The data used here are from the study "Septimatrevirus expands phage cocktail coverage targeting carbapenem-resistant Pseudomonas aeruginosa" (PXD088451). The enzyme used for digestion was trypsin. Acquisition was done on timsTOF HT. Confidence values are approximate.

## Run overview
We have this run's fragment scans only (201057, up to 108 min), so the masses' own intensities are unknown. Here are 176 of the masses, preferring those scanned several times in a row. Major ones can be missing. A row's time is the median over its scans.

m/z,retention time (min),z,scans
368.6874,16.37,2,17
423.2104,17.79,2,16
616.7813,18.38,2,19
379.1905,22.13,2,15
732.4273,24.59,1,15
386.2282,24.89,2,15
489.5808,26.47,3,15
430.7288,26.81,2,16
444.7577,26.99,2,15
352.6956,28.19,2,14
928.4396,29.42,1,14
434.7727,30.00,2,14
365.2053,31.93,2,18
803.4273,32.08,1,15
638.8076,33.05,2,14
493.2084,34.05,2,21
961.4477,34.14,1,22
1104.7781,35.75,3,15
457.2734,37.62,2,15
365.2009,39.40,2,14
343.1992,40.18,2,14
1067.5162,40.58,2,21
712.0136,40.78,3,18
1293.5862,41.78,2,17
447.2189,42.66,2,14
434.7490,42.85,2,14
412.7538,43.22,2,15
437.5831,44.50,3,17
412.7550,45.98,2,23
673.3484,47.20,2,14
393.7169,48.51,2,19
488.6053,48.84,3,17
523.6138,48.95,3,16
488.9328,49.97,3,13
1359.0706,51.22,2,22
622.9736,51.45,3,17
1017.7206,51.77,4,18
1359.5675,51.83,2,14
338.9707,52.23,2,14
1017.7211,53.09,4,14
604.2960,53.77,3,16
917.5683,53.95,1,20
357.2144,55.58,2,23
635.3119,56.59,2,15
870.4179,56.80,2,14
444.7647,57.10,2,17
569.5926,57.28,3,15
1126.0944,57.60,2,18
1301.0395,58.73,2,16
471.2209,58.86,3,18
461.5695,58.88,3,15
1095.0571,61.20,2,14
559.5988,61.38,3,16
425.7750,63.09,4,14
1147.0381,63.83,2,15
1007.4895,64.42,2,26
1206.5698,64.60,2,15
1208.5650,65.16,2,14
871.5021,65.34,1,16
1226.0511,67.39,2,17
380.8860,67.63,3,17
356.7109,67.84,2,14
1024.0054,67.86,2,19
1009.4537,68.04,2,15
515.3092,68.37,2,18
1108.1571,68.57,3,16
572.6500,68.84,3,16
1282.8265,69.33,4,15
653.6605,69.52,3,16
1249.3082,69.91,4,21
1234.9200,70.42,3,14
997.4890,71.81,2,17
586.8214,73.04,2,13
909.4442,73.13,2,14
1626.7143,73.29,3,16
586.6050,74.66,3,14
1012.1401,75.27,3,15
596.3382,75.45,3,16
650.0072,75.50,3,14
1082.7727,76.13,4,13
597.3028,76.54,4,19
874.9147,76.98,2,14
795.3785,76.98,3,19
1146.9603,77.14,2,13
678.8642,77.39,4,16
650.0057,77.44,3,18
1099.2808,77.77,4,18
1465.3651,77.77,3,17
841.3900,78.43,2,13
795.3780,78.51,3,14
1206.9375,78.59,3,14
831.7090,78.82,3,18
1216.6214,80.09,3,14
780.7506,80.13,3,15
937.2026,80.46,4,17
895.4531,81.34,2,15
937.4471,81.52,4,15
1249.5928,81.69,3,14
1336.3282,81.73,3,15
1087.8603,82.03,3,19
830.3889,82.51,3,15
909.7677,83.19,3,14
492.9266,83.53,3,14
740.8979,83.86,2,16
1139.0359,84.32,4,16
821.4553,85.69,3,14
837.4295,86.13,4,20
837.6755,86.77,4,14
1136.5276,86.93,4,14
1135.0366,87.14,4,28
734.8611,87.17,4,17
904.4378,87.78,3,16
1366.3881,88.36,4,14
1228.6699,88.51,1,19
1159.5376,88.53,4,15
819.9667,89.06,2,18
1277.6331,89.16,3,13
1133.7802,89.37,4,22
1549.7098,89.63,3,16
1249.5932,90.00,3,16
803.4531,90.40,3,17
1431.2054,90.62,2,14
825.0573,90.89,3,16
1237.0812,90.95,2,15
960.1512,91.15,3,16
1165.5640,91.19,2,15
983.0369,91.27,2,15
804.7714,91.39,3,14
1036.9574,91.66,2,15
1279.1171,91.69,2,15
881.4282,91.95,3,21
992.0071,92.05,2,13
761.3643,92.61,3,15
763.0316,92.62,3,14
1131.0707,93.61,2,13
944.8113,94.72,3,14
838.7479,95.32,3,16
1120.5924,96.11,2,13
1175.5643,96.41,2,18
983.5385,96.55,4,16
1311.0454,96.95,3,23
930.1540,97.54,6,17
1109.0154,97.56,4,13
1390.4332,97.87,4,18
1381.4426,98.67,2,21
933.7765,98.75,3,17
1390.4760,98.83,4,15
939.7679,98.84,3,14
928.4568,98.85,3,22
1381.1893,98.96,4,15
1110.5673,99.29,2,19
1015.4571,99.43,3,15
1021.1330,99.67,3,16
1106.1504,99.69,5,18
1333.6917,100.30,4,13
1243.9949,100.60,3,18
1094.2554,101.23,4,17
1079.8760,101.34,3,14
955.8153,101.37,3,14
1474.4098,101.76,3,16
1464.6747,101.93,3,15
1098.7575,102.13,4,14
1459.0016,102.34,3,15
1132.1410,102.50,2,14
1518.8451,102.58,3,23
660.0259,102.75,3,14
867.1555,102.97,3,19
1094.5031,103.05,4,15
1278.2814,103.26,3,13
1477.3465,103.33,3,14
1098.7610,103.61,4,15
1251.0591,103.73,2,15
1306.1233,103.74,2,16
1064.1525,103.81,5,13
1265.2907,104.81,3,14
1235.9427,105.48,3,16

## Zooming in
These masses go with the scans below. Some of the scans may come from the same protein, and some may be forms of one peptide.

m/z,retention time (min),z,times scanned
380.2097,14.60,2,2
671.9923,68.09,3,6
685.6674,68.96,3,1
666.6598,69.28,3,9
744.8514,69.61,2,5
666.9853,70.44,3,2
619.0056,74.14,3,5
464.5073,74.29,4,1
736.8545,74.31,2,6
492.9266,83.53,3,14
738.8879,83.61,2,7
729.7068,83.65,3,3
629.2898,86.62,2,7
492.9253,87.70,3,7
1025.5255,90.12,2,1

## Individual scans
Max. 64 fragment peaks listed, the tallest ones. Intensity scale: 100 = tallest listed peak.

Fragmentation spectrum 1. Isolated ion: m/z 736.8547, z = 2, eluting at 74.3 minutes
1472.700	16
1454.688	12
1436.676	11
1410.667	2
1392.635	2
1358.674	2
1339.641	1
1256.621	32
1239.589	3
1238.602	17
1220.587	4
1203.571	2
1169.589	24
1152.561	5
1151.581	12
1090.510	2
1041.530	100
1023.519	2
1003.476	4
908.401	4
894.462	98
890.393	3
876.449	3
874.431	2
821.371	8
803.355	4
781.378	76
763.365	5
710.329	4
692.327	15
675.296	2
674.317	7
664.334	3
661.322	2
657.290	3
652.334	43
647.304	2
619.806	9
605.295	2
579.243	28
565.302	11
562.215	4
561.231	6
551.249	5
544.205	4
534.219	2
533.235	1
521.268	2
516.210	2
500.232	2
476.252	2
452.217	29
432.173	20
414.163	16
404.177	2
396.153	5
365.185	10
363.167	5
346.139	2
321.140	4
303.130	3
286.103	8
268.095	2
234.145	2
Ions assigned: y2 +SK at 234.145; y3 +M at 365.185; y4 +S at 452.217; y5 +L at 565.302; y6 +S at 652.334; y7 +E at 781.378; y8 +L at 894.462; y9 +F at 1041.530; y9²⁺ at 521.268; y10 +Q at 1169.589; y11 +S at 1256.621; b4 at 432.173; b5 +F at 579.243; b6 +L at 692.327; b7 +E at 821.371; b8 +S at 908.401; y7-H2O at 763.365; y8-H2O at 876.449; y9-H2O at 1023.519; y10-H2O at 1151.581; y10-NH3 at 1152.561; y11-H2O at 1238.602; y11-NH3 at 1239.589; y11-H2O²⁺ at 619.806; b3-H2O at 286.103; b4-H2O at 414.163; b5-H2O at 561.231; b5-NH3 at 562.215; b6-H2O at 674.317; b6-NH3 at 675.296; b7-H2O at 803.355; b8-H2O at 890.393; b9-H2O at 1003.476; b10-H2O at 1090.510; a4 at 404.177; a5 at 551.249; a6 at 664.334; parent at 1472.700; int SQF at 363.167; int SQFL at 476.252
Candidate sequences:
  DTSQFLESLSMSK 99%

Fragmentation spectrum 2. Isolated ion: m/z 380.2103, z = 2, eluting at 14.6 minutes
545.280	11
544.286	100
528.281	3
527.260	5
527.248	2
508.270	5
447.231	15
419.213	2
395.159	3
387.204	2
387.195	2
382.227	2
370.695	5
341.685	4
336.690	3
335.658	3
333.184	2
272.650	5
Ions assigned: y3 +TGR at 333.184; y4 +N at 447.231; y5 +P at 544.286; y5²⁺ at 272.650; y6²⁺ +K at 336.690; b5 at 528.281; y5-NH3 at 527.260
Candidate sequences:
  SKPNTGR 99%

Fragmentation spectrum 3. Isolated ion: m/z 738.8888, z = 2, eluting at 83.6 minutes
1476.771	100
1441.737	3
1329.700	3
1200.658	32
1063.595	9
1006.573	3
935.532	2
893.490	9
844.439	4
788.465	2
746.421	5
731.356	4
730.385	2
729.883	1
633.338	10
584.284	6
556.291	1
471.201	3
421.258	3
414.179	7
Ions assigned: y3 +VFR at 421.258; y5 +PD at 633.338; y6 +I at 746.421; y7 +F at 893.490; y8 +L at 1006.573; y9 +G at 1063.595; y10 +H at 1200.658; y11 +E at 1329.700; b3 +FEH at 414.179; b4 +G at 471.201; b5 +L at 584.284; b6 +F at 731.356; b7 +I at 844.439; a5 at 556.291; parent-H2O²⁺ at 729.883; parent at 1476.771; parent-H2O²⁺ isotope at 730.385
Candidate sequences:
  FEHGLFIPDVFR 99%

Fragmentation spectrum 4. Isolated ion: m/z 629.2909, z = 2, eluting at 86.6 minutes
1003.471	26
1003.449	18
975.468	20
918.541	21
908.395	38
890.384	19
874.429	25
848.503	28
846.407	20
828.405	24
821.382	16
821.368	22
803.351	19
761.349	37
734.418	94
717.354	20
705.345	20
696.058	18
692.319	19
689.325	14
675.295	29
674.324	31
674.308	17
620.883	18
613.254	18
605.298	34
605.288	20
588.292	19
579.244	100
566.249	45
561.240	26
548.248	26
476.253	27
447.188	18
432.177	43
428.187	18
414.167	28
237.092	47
Relative to scan 1, this peptide measures about 215.13 Da lighter. Shared peaks include that scan's b4, b5, b6, b7 and b8. Moved by the same mass: that scan's y4 to 237.092 (y2 here), y7 to 566.249 (y5 here).
Ions assigned: y2 +SM at 237.092; y5 +ESL at 566.249; b4 at 432.177; b5 +F at 579.244; b6 +L at 692.319; b7 +E at 821.368; b8 +S at 908.395; y5-H2O at 548.248; b4-H2O at 414.167; b5-H2O at 561.240; b6-H2O at 674.308; b6-NH3 at 675.295; b7-H2O at 803.351; b8-H2O at 890.384; b9-H2O at 1003.471; int SQFL at 476.253
Candidate sequences:
  DTSQFLESLSM 99%

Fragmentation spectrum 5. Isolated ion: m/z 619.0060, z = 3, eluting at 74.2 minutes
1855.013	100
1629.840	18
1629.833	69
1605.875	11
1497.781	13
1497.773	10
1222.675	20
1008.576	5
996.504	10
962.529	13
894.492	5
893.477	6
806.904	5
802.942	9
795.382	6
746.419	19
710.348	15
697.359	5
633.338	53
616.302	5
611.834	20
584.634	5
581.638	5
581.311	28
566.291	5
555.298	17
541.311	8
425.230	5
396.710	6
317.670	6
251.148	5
Relative to scan 3, this peptide measures about 378.23 Da heavier. Shared peaks include scan 3's y5, y6 and y7. Moved by the same mass: that scan's b5 to 962.529 (b8 here), b7 to 1222.675 (b10 here).
Ions assigned: y5 at 633.338; y6 +I at 746.419; y7 +F at 893.477; y13²⁺ at 802.942; y14³⁺ +H at 581.311; b2 +IH at 251.148; b6²⁺ at 396.710; b7²⁺ +G at 425.230; b8 +L at 962.529; b9²⁺ +F at 555.298; b10 +I at 1222.675; b10²⁺ at 611.834; y5-NH3 at 616.302; parent at 1855.013
Candidate sequences:
  IHKFEHGLFIPDVFR 90%

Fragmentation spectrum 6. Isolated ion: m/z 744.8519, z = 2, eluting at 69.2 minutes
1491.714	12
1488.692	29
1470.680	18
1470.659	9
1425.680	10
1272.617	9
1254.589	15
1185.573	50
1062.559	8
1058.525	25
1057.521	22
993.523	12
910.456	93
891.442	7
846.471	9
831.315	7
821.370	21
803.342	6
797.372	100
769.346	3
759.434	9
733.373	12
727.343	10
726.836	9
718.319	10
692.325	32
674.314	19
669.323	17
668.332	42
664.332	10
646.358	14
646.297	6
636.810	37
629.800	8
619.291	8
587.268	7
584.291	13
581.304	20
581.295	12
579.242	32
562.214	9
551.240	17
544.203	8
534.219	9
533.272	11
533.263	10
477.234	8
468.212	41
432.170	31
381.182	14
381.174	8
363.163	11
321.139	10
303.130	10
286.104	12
Relative to scan 1, this peptide measures about 15.99 Da heavier. The peaks in common include scan 1's b4, b5, b6 and b7. Shifted by that mass: that scan's y3 to 381.182, y4 to 468.212, y5 to 581.295, y6 to 668.332, y7 to 797.372.
Ions assigned: y3 +M(ox)SK at 381.182; y4 +S at 468.212; y5 +L at 581.295; y6 +S at 668.332; y7 +E at 797.372; y8 +L at 910.456; y9 +F at 1057.521; y10 +Q at 1185.573; y11 +S at 1272.617; y11²⁺ at 636.810; b4 at 432.170; b5 +F at 579.242; b6 +L at 692.325; b7 +E at 821.370; y7-CH4SO at 733.373; y9-CH4SO at 993.523; y10-H2O²⁺ at 584.291; y11-H2O at 1254.589; b3-H2O at 286.104; b5-NH3 at 562.214; b6-H2O at 674.314; a6 at 664.332; parent at 1488.692; int FLES at 477.234; y9 isotope at 1058.525
Candidate sequences:
  DTSQFLESLSM(ox)SK 99%

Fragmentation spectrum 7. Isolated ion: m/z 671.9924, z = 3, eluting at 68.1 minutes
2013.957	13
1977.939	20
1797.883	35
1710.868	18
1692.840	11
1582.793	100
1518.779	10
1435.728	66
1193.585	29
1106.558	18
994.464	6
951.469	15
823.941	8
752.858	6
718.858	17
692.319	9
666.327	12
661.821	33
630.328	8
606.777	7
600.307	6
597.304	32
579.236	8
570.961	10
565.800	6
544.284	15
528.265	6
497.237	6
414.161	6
Relative to scan 6, this peptide measures about 525.27 Da heavier. Shared peaks include that scan's b5 and b6. Shifted by that mass: scan 6's y5 to 1106.558 (y10 here), y6 to 1193.585 (y11 here), y8 to 1435.728 (y13 here), y9 to 1582.793 (y14 here), y10 to 1710.868 (y15 here).
Ions assigned: y5 at 544.284; y9²⁺ at 497.237; y10 +L at 1106.558; y11 +S at 1193.585; y11²⁺ at 597.304; y12²⁺ +E at 661.821; y13 +L at 1435.728; y14 +F at 1582.793; y15 +Q at 1710.868; y16 +S at 1797.883; b5 at 579.236; b6 +L at 692.319; y15-H2O at 1692.840; b4-H2O at 414.161; parent-NH3³⁺ at 666.327; parent at 2013.957
Candidate sequences:
  DTSQFLESLSM(ox)SKPNTGR 99%

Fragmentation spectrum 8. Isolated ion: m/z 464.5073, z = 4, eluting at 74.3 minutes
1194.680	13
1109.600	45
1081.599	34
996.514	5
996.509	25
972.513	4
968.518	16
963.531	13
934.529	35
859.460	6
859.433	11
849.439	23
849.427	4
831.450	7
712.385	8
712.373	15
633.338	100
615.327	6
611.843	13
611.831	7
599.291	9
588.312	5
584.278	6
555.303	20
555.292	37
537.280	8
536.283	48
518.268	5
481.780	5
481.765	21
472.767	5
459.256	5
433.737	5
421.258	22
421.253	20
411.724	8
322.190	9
Same neutral mass as scan 5, at another charge and at about the same time. Recurring here: scan 5's b9²⁺, b10²⁺ and y5.
Ions assigned: y2 +FR at 322.190; y3 +V at 421.258; y4 +D at 536.283; y5 +P at 633.338; b7 at 849.439; b8²⁺ +L at 481.765; b9 +F at 1109.600; b9²⁺ at 555.303; b10²⁺ +I at 611.843; y4-H2O at 518.268; y5-H2O at 615.327; b8-H2O²⁺ at 472.767; a9 at 1081.599
Candidate sequences:
  IHKFEHGLFIPDVFR 99%

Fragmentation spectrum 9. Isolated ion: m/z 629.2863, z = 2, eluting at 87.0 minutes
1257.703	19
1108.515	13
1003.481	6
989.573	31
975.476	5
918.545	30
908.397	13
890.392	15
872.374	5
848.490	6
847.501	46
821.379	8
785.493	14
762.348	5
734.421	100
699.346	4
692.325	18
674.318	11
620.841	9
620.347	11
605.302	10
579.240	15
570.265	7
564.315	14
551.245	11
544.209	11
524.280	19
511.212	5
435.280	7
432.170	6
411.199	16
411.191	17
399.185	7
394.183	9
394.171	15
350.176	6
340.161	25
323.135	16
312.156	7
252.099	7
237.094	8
The same precursor as scan 4 and at about the same time. Recurring here: scan 4's b4, b5, b6, b7, b8 and y2.
Ions assigned: y2 +SM at 237.094; y3 +L at 350.176; b4 at 432.170; b5 +F at 579.240; b6 +L at 692.325; b7 +E at 821.379; b8 +S at 908.397; b10 +LS at 1108.515; b6-H2O at 674.318; b8-H2O at 890.392; b9-H2O at 1003.481; a5 at 551.245
Candidate sequences:
  DTSQFLESLSM 99%

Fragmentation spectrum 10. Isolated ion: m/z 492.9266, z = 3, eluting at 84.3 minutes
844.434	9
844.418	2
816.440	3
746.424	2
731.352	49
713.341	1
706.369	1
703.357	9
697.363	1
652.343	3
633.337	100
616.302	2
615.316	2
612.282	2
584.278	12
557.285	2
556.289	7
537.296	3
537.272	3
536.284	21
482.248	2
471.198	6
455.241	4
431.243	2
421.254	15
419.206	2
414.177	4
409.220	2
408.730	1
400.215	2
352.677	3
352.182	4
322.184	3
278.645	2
Same neutral mass as scan 3, at another charge. Recurring here: scan 3's b3, b4, b5, b6, b7, y3, y5 and y6.
Ions assigned: y2 +FR at 322.184; y3 +V at 421.254; y4 +D at 536.284; y5 +P at 633.337; y6 +I at 746.424; b3 +FEH at 414.177; b4 +G at 471.198; b5 +L at 584.278; b6 +F at 731.352; b7 +I at 844.434; y5-H2O at 615.316; y5-NH3 at 616.302; b6-H2O at 713.341; a5 at 556.289; a6 at 703.357; a7 at 816.440; int HGLF at 455.241
Candidate sequences:
  FEHGLFIPDVFR 99%

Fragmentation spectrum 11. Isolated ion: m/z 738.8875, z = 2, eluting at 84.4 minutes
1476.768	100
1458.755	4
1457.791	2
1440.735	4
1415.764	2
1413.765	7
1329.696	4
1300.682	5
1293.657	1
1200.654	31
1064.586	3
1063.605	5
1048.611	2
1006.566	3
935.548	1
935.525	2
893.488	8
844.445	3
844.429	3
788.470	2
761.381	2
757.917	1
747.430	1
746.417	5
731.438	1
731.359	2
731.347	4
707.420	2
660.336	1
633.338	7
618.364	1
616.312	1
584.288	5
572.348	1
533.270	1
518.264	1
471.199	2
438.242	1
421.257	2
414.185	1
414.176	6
The same neutral mass as scan 10, at another charge and at about the same time. Recurring here: scan 10's b3, b4, b5, b6, b7, y3, y5 and y6.
Ions assigned: y3 +VFR at 421.257; y5 +PD at 633.338; y6 +I at 746.417; y7 +F at 893.488; y8 +L at 1006.566; y9 +G at 1063.605; y10 +H at 1200.654; y11 +E at 1329.696; b3 +FEH at 414.176; b4 +G at 471.199; b5 +L at 584.288; b6 +F at 731.347; b7 +I at 844.429; y4-H2O at 518.264; y5-NH3 at 616.312; y7-H2O²⁺ at 438.242; parent at 1476.768
Candidate sequences:
  FEHGLFIPDVFR 99%

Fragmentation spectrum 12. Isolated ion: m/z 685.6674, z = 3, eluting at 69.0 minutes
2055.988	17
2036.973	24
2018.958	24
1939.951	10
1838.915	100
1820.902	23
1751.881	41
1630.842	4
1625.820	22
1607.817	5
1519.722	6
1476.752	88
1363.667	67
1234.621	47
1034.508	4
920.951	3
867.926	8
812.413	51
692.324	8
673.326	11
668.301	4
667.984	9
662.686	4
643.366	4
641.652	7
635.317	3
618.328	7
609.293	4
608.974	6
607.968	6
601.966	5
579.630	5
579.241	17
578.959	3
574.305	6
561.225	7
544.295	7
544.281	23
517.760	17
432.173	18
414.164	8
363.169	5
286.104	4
Ions assigned: y5 at 544.281; y9 at 1034.508; y9²⁺ at 517.760; y10²⁺ +L at 574.305; y11 +S at 1234.621; y12 +E at 1363.667; y13 +L at 1476.752; y14²⁺ +F at 812.413; y15 +Q at 1751.881; y16 +S at 1838.915; y17 +T at 1939.951; b4 at 432.173; b5 +F at 579.241; b6 +L at 692.324; y12-H2O²⁺ at 673.326; y15-NH3²⁺ at 867.926; y16-H2O at 1820.902; b3-H2O at 286.104; b4-H2O at 414.164; b5-H2O at 561.225; int SQF at 363.169
Candidate sequences:
  DTSQFLESLSMSK(cam)PNTGR 40%
  DTSQFLESLSM(cam)SKPNTGR 35%
  anything else 25%

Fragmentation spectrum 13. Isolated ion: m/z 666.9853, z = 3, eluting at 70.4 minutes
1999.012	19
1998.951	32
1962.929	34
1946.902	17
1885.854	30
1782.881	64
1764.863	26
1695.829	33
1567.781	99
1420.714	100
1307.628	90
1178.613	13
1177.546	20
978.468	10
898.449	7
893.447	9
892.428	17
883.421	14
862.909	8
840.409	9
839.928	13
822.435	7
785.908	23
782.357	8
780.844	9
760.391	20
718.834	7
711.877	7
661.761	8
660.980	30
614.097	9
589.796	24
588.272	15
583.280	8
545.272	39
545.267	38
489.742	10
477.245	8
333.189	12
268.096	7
Relative to scan 7, this peptide measures about 15.02 Da lighter. Shifted by that mass, divided by the ion's charge: that scan's y11²⁺ to 589.796, y13 to 1420.714, y14 to 1567.781, y15 to 1695.829, y16 to 1782.881.
Ions assigned: y3 +TGR at 333.189; y5 +PN(deam) at 545.267; y7 +SK at 760.391; y9 +SM at 978.468; y9²⁺ at 489.742; y11²⁺ +SL at 589.796; y12 +E at 1307.628; y13 +L at 1420.714; y14 +F at 1567.781; y15 +Q at 1695.829; y16 +S at 1782.881; y16-H2O at 1764.863; y16-NH3²⁺ at 883.421; b13-H2O²⁺ at 718.834; parent-H2O³⁺ at 660.980; parent at 1998.951
Candidate sequences:
  DTSQFLESLSMSKPN(deam)TGR 98%

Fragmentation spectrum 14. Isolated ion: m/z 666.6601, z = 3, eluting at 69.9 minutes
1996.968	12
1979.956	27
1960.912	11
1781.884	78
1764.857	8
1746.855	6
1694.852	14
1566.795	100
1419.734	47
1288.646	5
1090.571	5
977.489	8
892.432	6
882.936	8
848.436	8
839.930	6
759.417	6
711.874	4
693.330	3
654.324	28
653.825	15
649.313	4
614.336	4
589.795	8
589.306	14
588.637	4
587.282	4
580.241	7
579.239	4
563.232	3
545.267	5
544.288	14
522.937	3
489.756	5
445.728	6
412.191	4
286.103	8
Compared with scan 13, this peptide measures about 0.98 Da lighter. Shifted by that mass, divided by the ion's charge: scan 13's y5 to 544.288, y7 to 759.417, y9 to 977.489, y11²⁺ to 589.306, y13 to 1419.734.
Ions assigned: y5 at 544.288; y7 +SK at 759.417; y8²⁺ +M at 445.728; y9 +S at 977.489; y10 +L at 1090.571; y11²⁺ +S at 589.306; y12²⁺ +E at 653.825; y13 +L at 1419.734; y14 +F at 1566.795; y15 +Q at 1694.852; y16 +S at 1781.884; b5 at 579.239; y12-H2O at 1288.646; y16-NH3 at 1764.857; y16-NH3²⁺ at 882.936; b3-H2O at 286.103
Candidate sequences:
  DTSQFLESLSMSKPNTGR 99%

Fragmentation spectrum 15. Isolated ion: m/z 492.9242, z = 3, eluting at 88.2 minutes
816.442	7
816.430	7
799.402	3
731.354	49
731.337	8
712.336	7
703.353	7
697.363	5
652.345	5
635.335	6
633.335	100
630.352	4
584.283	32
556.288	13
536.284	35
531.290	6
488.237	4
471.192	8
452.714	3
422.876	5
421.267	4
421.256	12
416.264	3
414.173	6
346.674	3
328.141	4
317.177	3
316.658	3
Same precursor as scan 10, but 4 min later. Recurring here: that scan's b3, b4, b5, b6, y3, y4 and y5.
Ions assigned: y3 +VFR at 421.256; y4 +D at 536.284; y5 +P at 633.335; y5²⁺ at 317.177; b3 +FEH at 414.173; b4 +G at 471.192; b5 +L at 584.283; b6 +F at 731.354; a5 at 556.288; a6 at 703.353
Candidate sequences:
  FEHGLFIPDVFR 99%

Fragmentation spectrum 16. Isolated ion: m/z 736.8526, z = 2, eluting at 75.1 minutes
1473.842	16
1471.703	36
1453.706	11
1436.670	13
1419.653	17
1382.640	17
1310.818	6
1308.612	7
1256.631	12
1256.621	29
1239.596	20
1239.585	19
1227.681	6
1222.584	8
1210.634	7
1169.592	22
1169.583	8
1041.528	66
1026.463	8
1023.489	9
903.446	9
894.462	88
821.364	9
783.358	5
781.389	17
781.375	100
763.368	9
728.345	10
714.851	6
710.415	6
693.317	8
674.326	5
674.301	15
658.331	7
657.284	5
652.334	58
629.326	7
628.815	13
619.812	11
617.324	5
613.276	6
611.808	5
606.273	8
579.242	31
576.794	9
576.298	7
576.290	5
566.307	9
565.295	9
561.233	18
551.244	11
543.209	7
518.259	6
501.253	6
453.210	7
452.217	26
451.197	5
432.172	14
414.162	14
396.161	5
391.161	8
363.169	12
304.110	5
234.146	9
The same precursor as scan 1. Shared peaks include scan 1's y4, y5, y6, y7, y8, y9, y10 and y11.
Ions assigned: y2 +SK at 234.146; y4 +SM at 452.217; y5 +L at 565.295; y6 +S at 652.334; y7 +E at 781.375; y8 +L at 894.462; y9 +F at 1041.528; y10 +Q at 1169.583; y11 +S at 1256.621; y11²⁺ at 628.815; b3 +DTS at 304.110; b4 +Q at 432.172; b5 +F at 579.242; b7 +LE at 821.364; y7-H2O at 763.368; y10-H2O²⁺ at 576.290; y11-NH3 at 1239.596; y11-H2O²⁺ at 619.812; b4-H2O at 414.162; b5-H2O at 561.233; a5 at 551.244; parent-NH3²⁺ at 728.345; int SQF at 363.169; int QFLE at 518.259
Candidate sequences:
  DTSQFLESLSMSK 99%

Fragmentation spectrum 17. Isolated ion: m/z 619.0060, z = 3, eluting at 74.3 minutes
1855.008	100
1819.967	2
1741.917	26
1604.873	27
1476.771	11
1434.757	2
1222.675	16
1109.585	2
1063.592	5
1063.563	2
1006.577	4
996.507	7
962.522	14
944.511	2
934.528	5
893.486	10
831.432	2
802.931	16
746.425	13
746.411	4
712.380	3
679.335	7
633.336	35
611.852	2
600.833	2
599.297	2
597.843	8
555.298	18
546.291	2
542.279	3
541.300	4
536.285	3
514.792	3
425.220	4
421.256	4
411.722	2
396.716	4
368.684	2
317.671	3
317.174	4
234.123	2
The same precursor as scan 5 and at about the same time. Recurring here: scan 5's b7²⁺, b8, b9²⁺, b10, y5, y6, y7 and y13²⁺.
Ions assigned: y3 +VFR at 421.256; y4 +D at 536.285; y5 +P at 633.336; y5²⁺ at 317.174; y6 +I at 746.425; y7 +F at 893.486; y8 +L at 1006.577; y9 +G at 1063.592; y10²⁺ +H at 600.833; y12 +FE at 1476.771; y13 +K at 1604.873; y13²⁺ at 802.931; y14 +H at 1741.917; b6²⁺ at 396.716; b7²⁺ +G at 425.220; b8 +L at 962.522; b9 +F at 1109.585; b9²⁺ at 555.298; b10 +I at 1222.675; b10²⁺ at 611.852; b12 +PD at 1434.757; b7-H2O at 831.432; b8-H2O at 944.511; b9-H2O²⁺ at 546.291; a8 at 934.528; parent at 1855.008
Candidate sequences:
  IHKFEHGLFIPDVFR 99%

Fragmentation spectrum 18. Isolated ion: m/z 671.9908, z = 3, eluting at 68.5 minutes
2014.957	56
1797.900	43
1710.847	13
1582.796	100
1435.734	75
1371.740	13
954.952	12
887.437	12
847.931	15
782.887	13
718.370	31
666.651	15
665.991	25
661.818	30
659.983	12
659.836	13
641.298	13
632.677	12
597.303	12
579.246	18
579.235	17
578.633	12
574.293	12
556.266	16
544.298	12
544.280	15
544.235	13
Same precursor as scan 7 and at about the same time. The peaks in common include that scan's b5, y5, y11²⁺, y12²⁺, y13, y14, y15 and y16.
Ions assigned: y5 at 544.280; y11²⁺ at 597.303; y12²⁺ +E at 661.818; y13 +L at 1435.734; y13²⁺ at 718.370; y14 +F at 1582.796; y15 +Q at 1710.847; y16 +S at 1797.900; b5 at 579.246; y14-H2O²⁺ at 782.887; parent-H2O³⁺ at 665.991
Candidate sequences:
  DTSQFLESLSM(ox)SKPNTGR 90%

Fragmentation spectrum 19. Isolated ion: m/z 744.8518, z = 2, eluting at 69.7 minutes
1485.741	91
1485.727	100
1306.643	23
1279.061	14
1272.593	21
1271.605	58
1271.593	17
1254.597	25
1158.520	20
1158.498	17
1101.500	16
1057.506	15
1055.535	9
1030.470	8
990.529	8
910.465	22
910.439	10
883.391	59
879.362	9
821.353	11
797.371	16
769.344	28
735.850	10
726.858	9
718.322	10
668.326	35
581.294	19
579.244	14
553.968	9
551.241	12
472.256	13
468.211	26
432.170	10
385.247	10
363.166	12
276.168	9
Same precursor as scan 6. Recurring here: scan 6's b7, y4, y5, y6, y7, y8, y9 and y11.
Ions assigned: y4 at 468.211; y5 +L at 581.294; y6 +S at 668.326; y7 +E at 797.371; y8 +L at 910.465; y9 +F at 1057.506; y11 +SQ at 1272.593; b4 at 432.170; b5 +F at 579.244; b7 +LE at 821.353; y3-H2O at 363.166; y11-H2O at 1254.597; a5 at 551.241; parent-H2O²⁺ at 735.850
Candidate sequences:
  DTSQFLESLSM(ox)SK 99%

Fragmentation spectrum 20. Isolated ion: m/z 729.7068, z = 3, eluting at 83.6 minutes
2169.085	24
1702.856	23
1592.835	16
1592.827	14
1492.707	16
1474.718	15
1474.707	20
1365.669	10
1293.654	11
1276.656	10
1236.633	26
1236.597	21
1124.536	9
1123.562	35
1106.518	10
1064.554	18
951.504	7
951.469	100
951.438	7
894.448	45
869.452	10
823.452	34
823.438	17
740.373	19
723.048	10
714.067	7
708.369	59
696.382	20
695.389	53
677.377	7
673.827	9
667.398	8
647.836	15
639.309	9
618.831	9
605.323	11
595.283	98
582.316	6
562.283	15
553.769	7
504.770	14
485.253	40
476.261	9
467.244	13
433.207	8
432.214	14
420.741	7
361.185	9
Ions assigned: y3 +ADR at 361.185; y4 +A at 432.214; y5 +Y at 595.283; y6 +I at 708.369; y7 +W at 894.448; y8 +G at 951.469; y9 +I at 1064.554; y11 +GD at 1236.597; y13 +QQ at 1492.707; y15 +PI at 1702.856; b4 at 485.253; b6 +PI at 695.389; b7 +Q at 823.452; b8 +Q at 951.504; b8²⁺ at 476.261; b9²⁺ +G at 504.770; b10 +D at 1123.562; b10²⁺ at 562.283; b11 +I at 1236.633; b11²⁺ at 618.831; b12 +G at 1293.654; b13²⁺ +W at 740.373; b14 +I at 1592.827; y12-H2O²⁺ at 673.827; y13-H2O at 1474.707; b4-H2O at 467.244; b6-H2O at 677.377; b10-NH3 at 1106.518; b10-NH3²⁺ at 553.769; b12-NH3 at 1276.656; b15-H2O²⁺ at 869.452; a6 at 667.398; int PIQQGD at 639.309
Candidate sequences:
  HISFPIQQGDIGWIYAADR 99%

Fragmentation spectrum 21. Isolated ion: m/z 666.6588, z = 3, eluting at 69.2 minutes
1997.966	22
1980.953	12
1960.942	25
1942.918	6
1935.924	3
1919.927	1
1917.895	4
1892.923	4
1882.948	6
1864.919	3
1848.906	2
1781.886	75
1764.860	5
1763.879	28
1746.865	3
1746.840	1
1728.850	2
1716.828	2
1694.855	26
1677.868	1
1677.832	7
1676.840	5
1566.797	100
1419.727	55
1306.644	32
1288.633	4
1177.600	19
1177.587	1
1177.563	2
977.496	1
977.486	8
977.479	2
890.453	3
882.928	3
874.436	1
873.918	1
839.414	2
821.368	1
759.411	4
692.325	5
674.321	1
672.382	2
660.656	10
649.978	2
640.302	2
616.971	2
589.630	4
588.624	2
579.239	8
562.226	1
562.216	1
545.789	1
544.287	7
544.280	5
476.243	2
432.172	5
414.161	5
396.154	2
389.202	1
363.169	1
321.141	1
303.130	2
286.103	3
The same precursor as scan 14. Recurring here: scan 14's b5, y5, y7, y9, y13, y14, y15 and y16.
Ions assigned: y5 at 544.280; y6 +K at 672.382; y7 +S at 759.411; y8 +M at 890.453; y9 +S at 977.486; y10²⁺ +L at 545.789; y11 +S at 1177.600; y12 +E at 1306.644; y13 +L at 1419.727; y14 +F at 1566.797; y15 +Q at 1694.855; y16 +S at 1781.886; y17 +T at 1882.948; b4 at 432.172; b5 +F at 579.239; b6 +L at 692.325; b7 +E at 821.368; y12-H2O at 1288.633; y15-H2O at 1676.840; y15-NH3 at 1677.832; y15-NH3²⁺ at 839.414; y16-H2O at 1763.879; y16-NH3 at 1764.860; y16-NH3²⁺ at 882.928; y17-H2O at 1864.919; b3-H2O at 286.103; b4-H2O at 414.161; b5-NH3 at 562.216; b6-H2O at 674.321; parent-H2O³⁺ at 660.656; parent at 1997.966; int SQF at 363.169
Candidate sequences:
  DTSQFLESLSMSKPNTGR 99%

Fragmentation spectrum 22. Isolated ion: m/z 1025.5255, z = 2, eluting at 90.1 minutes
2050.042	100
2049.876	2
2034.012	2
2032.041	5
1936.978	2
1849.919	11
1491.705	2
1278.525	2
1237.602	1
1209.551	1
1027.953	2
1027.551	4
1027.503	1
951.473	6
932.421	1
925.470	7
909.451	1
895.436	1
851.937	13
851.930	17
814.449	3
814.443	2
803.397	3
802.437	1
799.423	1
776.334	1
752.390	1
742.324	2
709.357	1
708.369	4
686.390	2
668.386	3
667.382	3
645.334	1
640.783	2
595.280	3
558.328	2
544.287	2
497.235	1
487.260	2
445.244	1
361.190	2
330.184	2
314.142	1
Against scan 20, this peptide measures about 137.06 Da lighter. Shared peaks include that scan's y3, y5, y6 and y8. Shifted by that mass: scan 20's b6 to 558.328 (b5 here), b7 to 686.390 (b6 here), b8 to 814.443 (b7 here).
Ions assigned: y3 +ADR at 361.190; y5 +YA at 595.280; y6 +I at 708.369; y8 +GW at 951.473; y14²⁺ at 803.397; y15²⁺ +P at 851.930; y16 +F at 1849.919; y16²⁺ at 925.470; y17 +S at 1936.978; b4 at 445.244; b5 +I at 558.328; b6 +Q at 686.390; b7 +Q at 814.443; b3-H2O at 330.184; b6-H2O at 668.386; parent at 2050.042
Candidate sequences:
  ISFPIQQGDIGWIYAADR 99%

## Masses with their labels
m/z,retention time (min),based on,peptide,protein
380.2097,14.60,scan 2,SKPNTGR,Baseplate (A0A6M4B767)
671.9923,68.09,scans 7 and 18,DTSQFLESLSM(ox)SKPNTGR,Baseplate (A0A6M4B767)
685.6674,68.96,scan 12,DTSQFLESLSMSK(cam)PNTGR (only a guess),"Baseplate (A0A6M4B767), if the peptide is right"
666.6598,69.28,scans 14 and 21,DTSQFLESLSMSKPNTGR,Baseplate (A0A6M4B767)
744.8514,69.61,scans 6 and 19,DTSQFLESLSM(ox)SK,Baseplate (A0A6M4B767)
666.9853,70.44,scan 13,DTSQFLESLSMSKPN(deam)TGR,Baseplate (A0A6M4B767)
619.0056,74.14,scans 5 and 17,IHKFEHGLFIPDVFR,Baseplate (A0A6M4B767)
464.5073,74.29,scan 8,IHKFEHGLFIPDVFR,Baseplate (A0A6M4B767)
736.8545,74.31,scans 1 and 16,DTSQFLESLSMSK,Baseplate (A0A6M4B767)
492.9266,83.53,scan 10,FEHGLFIPDVFR,Baseplate (A0A6M4B767)
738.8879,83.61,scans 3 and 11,FEHGLFIPDVFR,Baseplate (A0A6M4B767)
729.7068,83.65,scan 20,HISFPIQQGDIGWIYAADR,Baseplate (A0A6M4B767)
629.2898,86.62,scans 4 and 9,DTSQFLESLSM,Baseplate (A0A6M4B767)
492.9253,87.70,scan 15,FEHGLFIPDVFR,Baseplate (A0A6M4B767)
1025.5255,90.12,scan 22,ISFPIQQGDIGWIYAADR,Baseplate (A0A6M4B767)

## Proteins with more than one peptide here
- Scans 1, 2, 3, 4, 5, 6, 7, 8, 9, 10, 11, 13, 14, 15, 16, 17, 18, 19, 20, 21 and 22: 8 peptides of Baseplate (A0A6M4B767, Pseudomonas phage Epa15). These scans cover residues 85-136 of its 221 residues. Scan 12 may belong here too.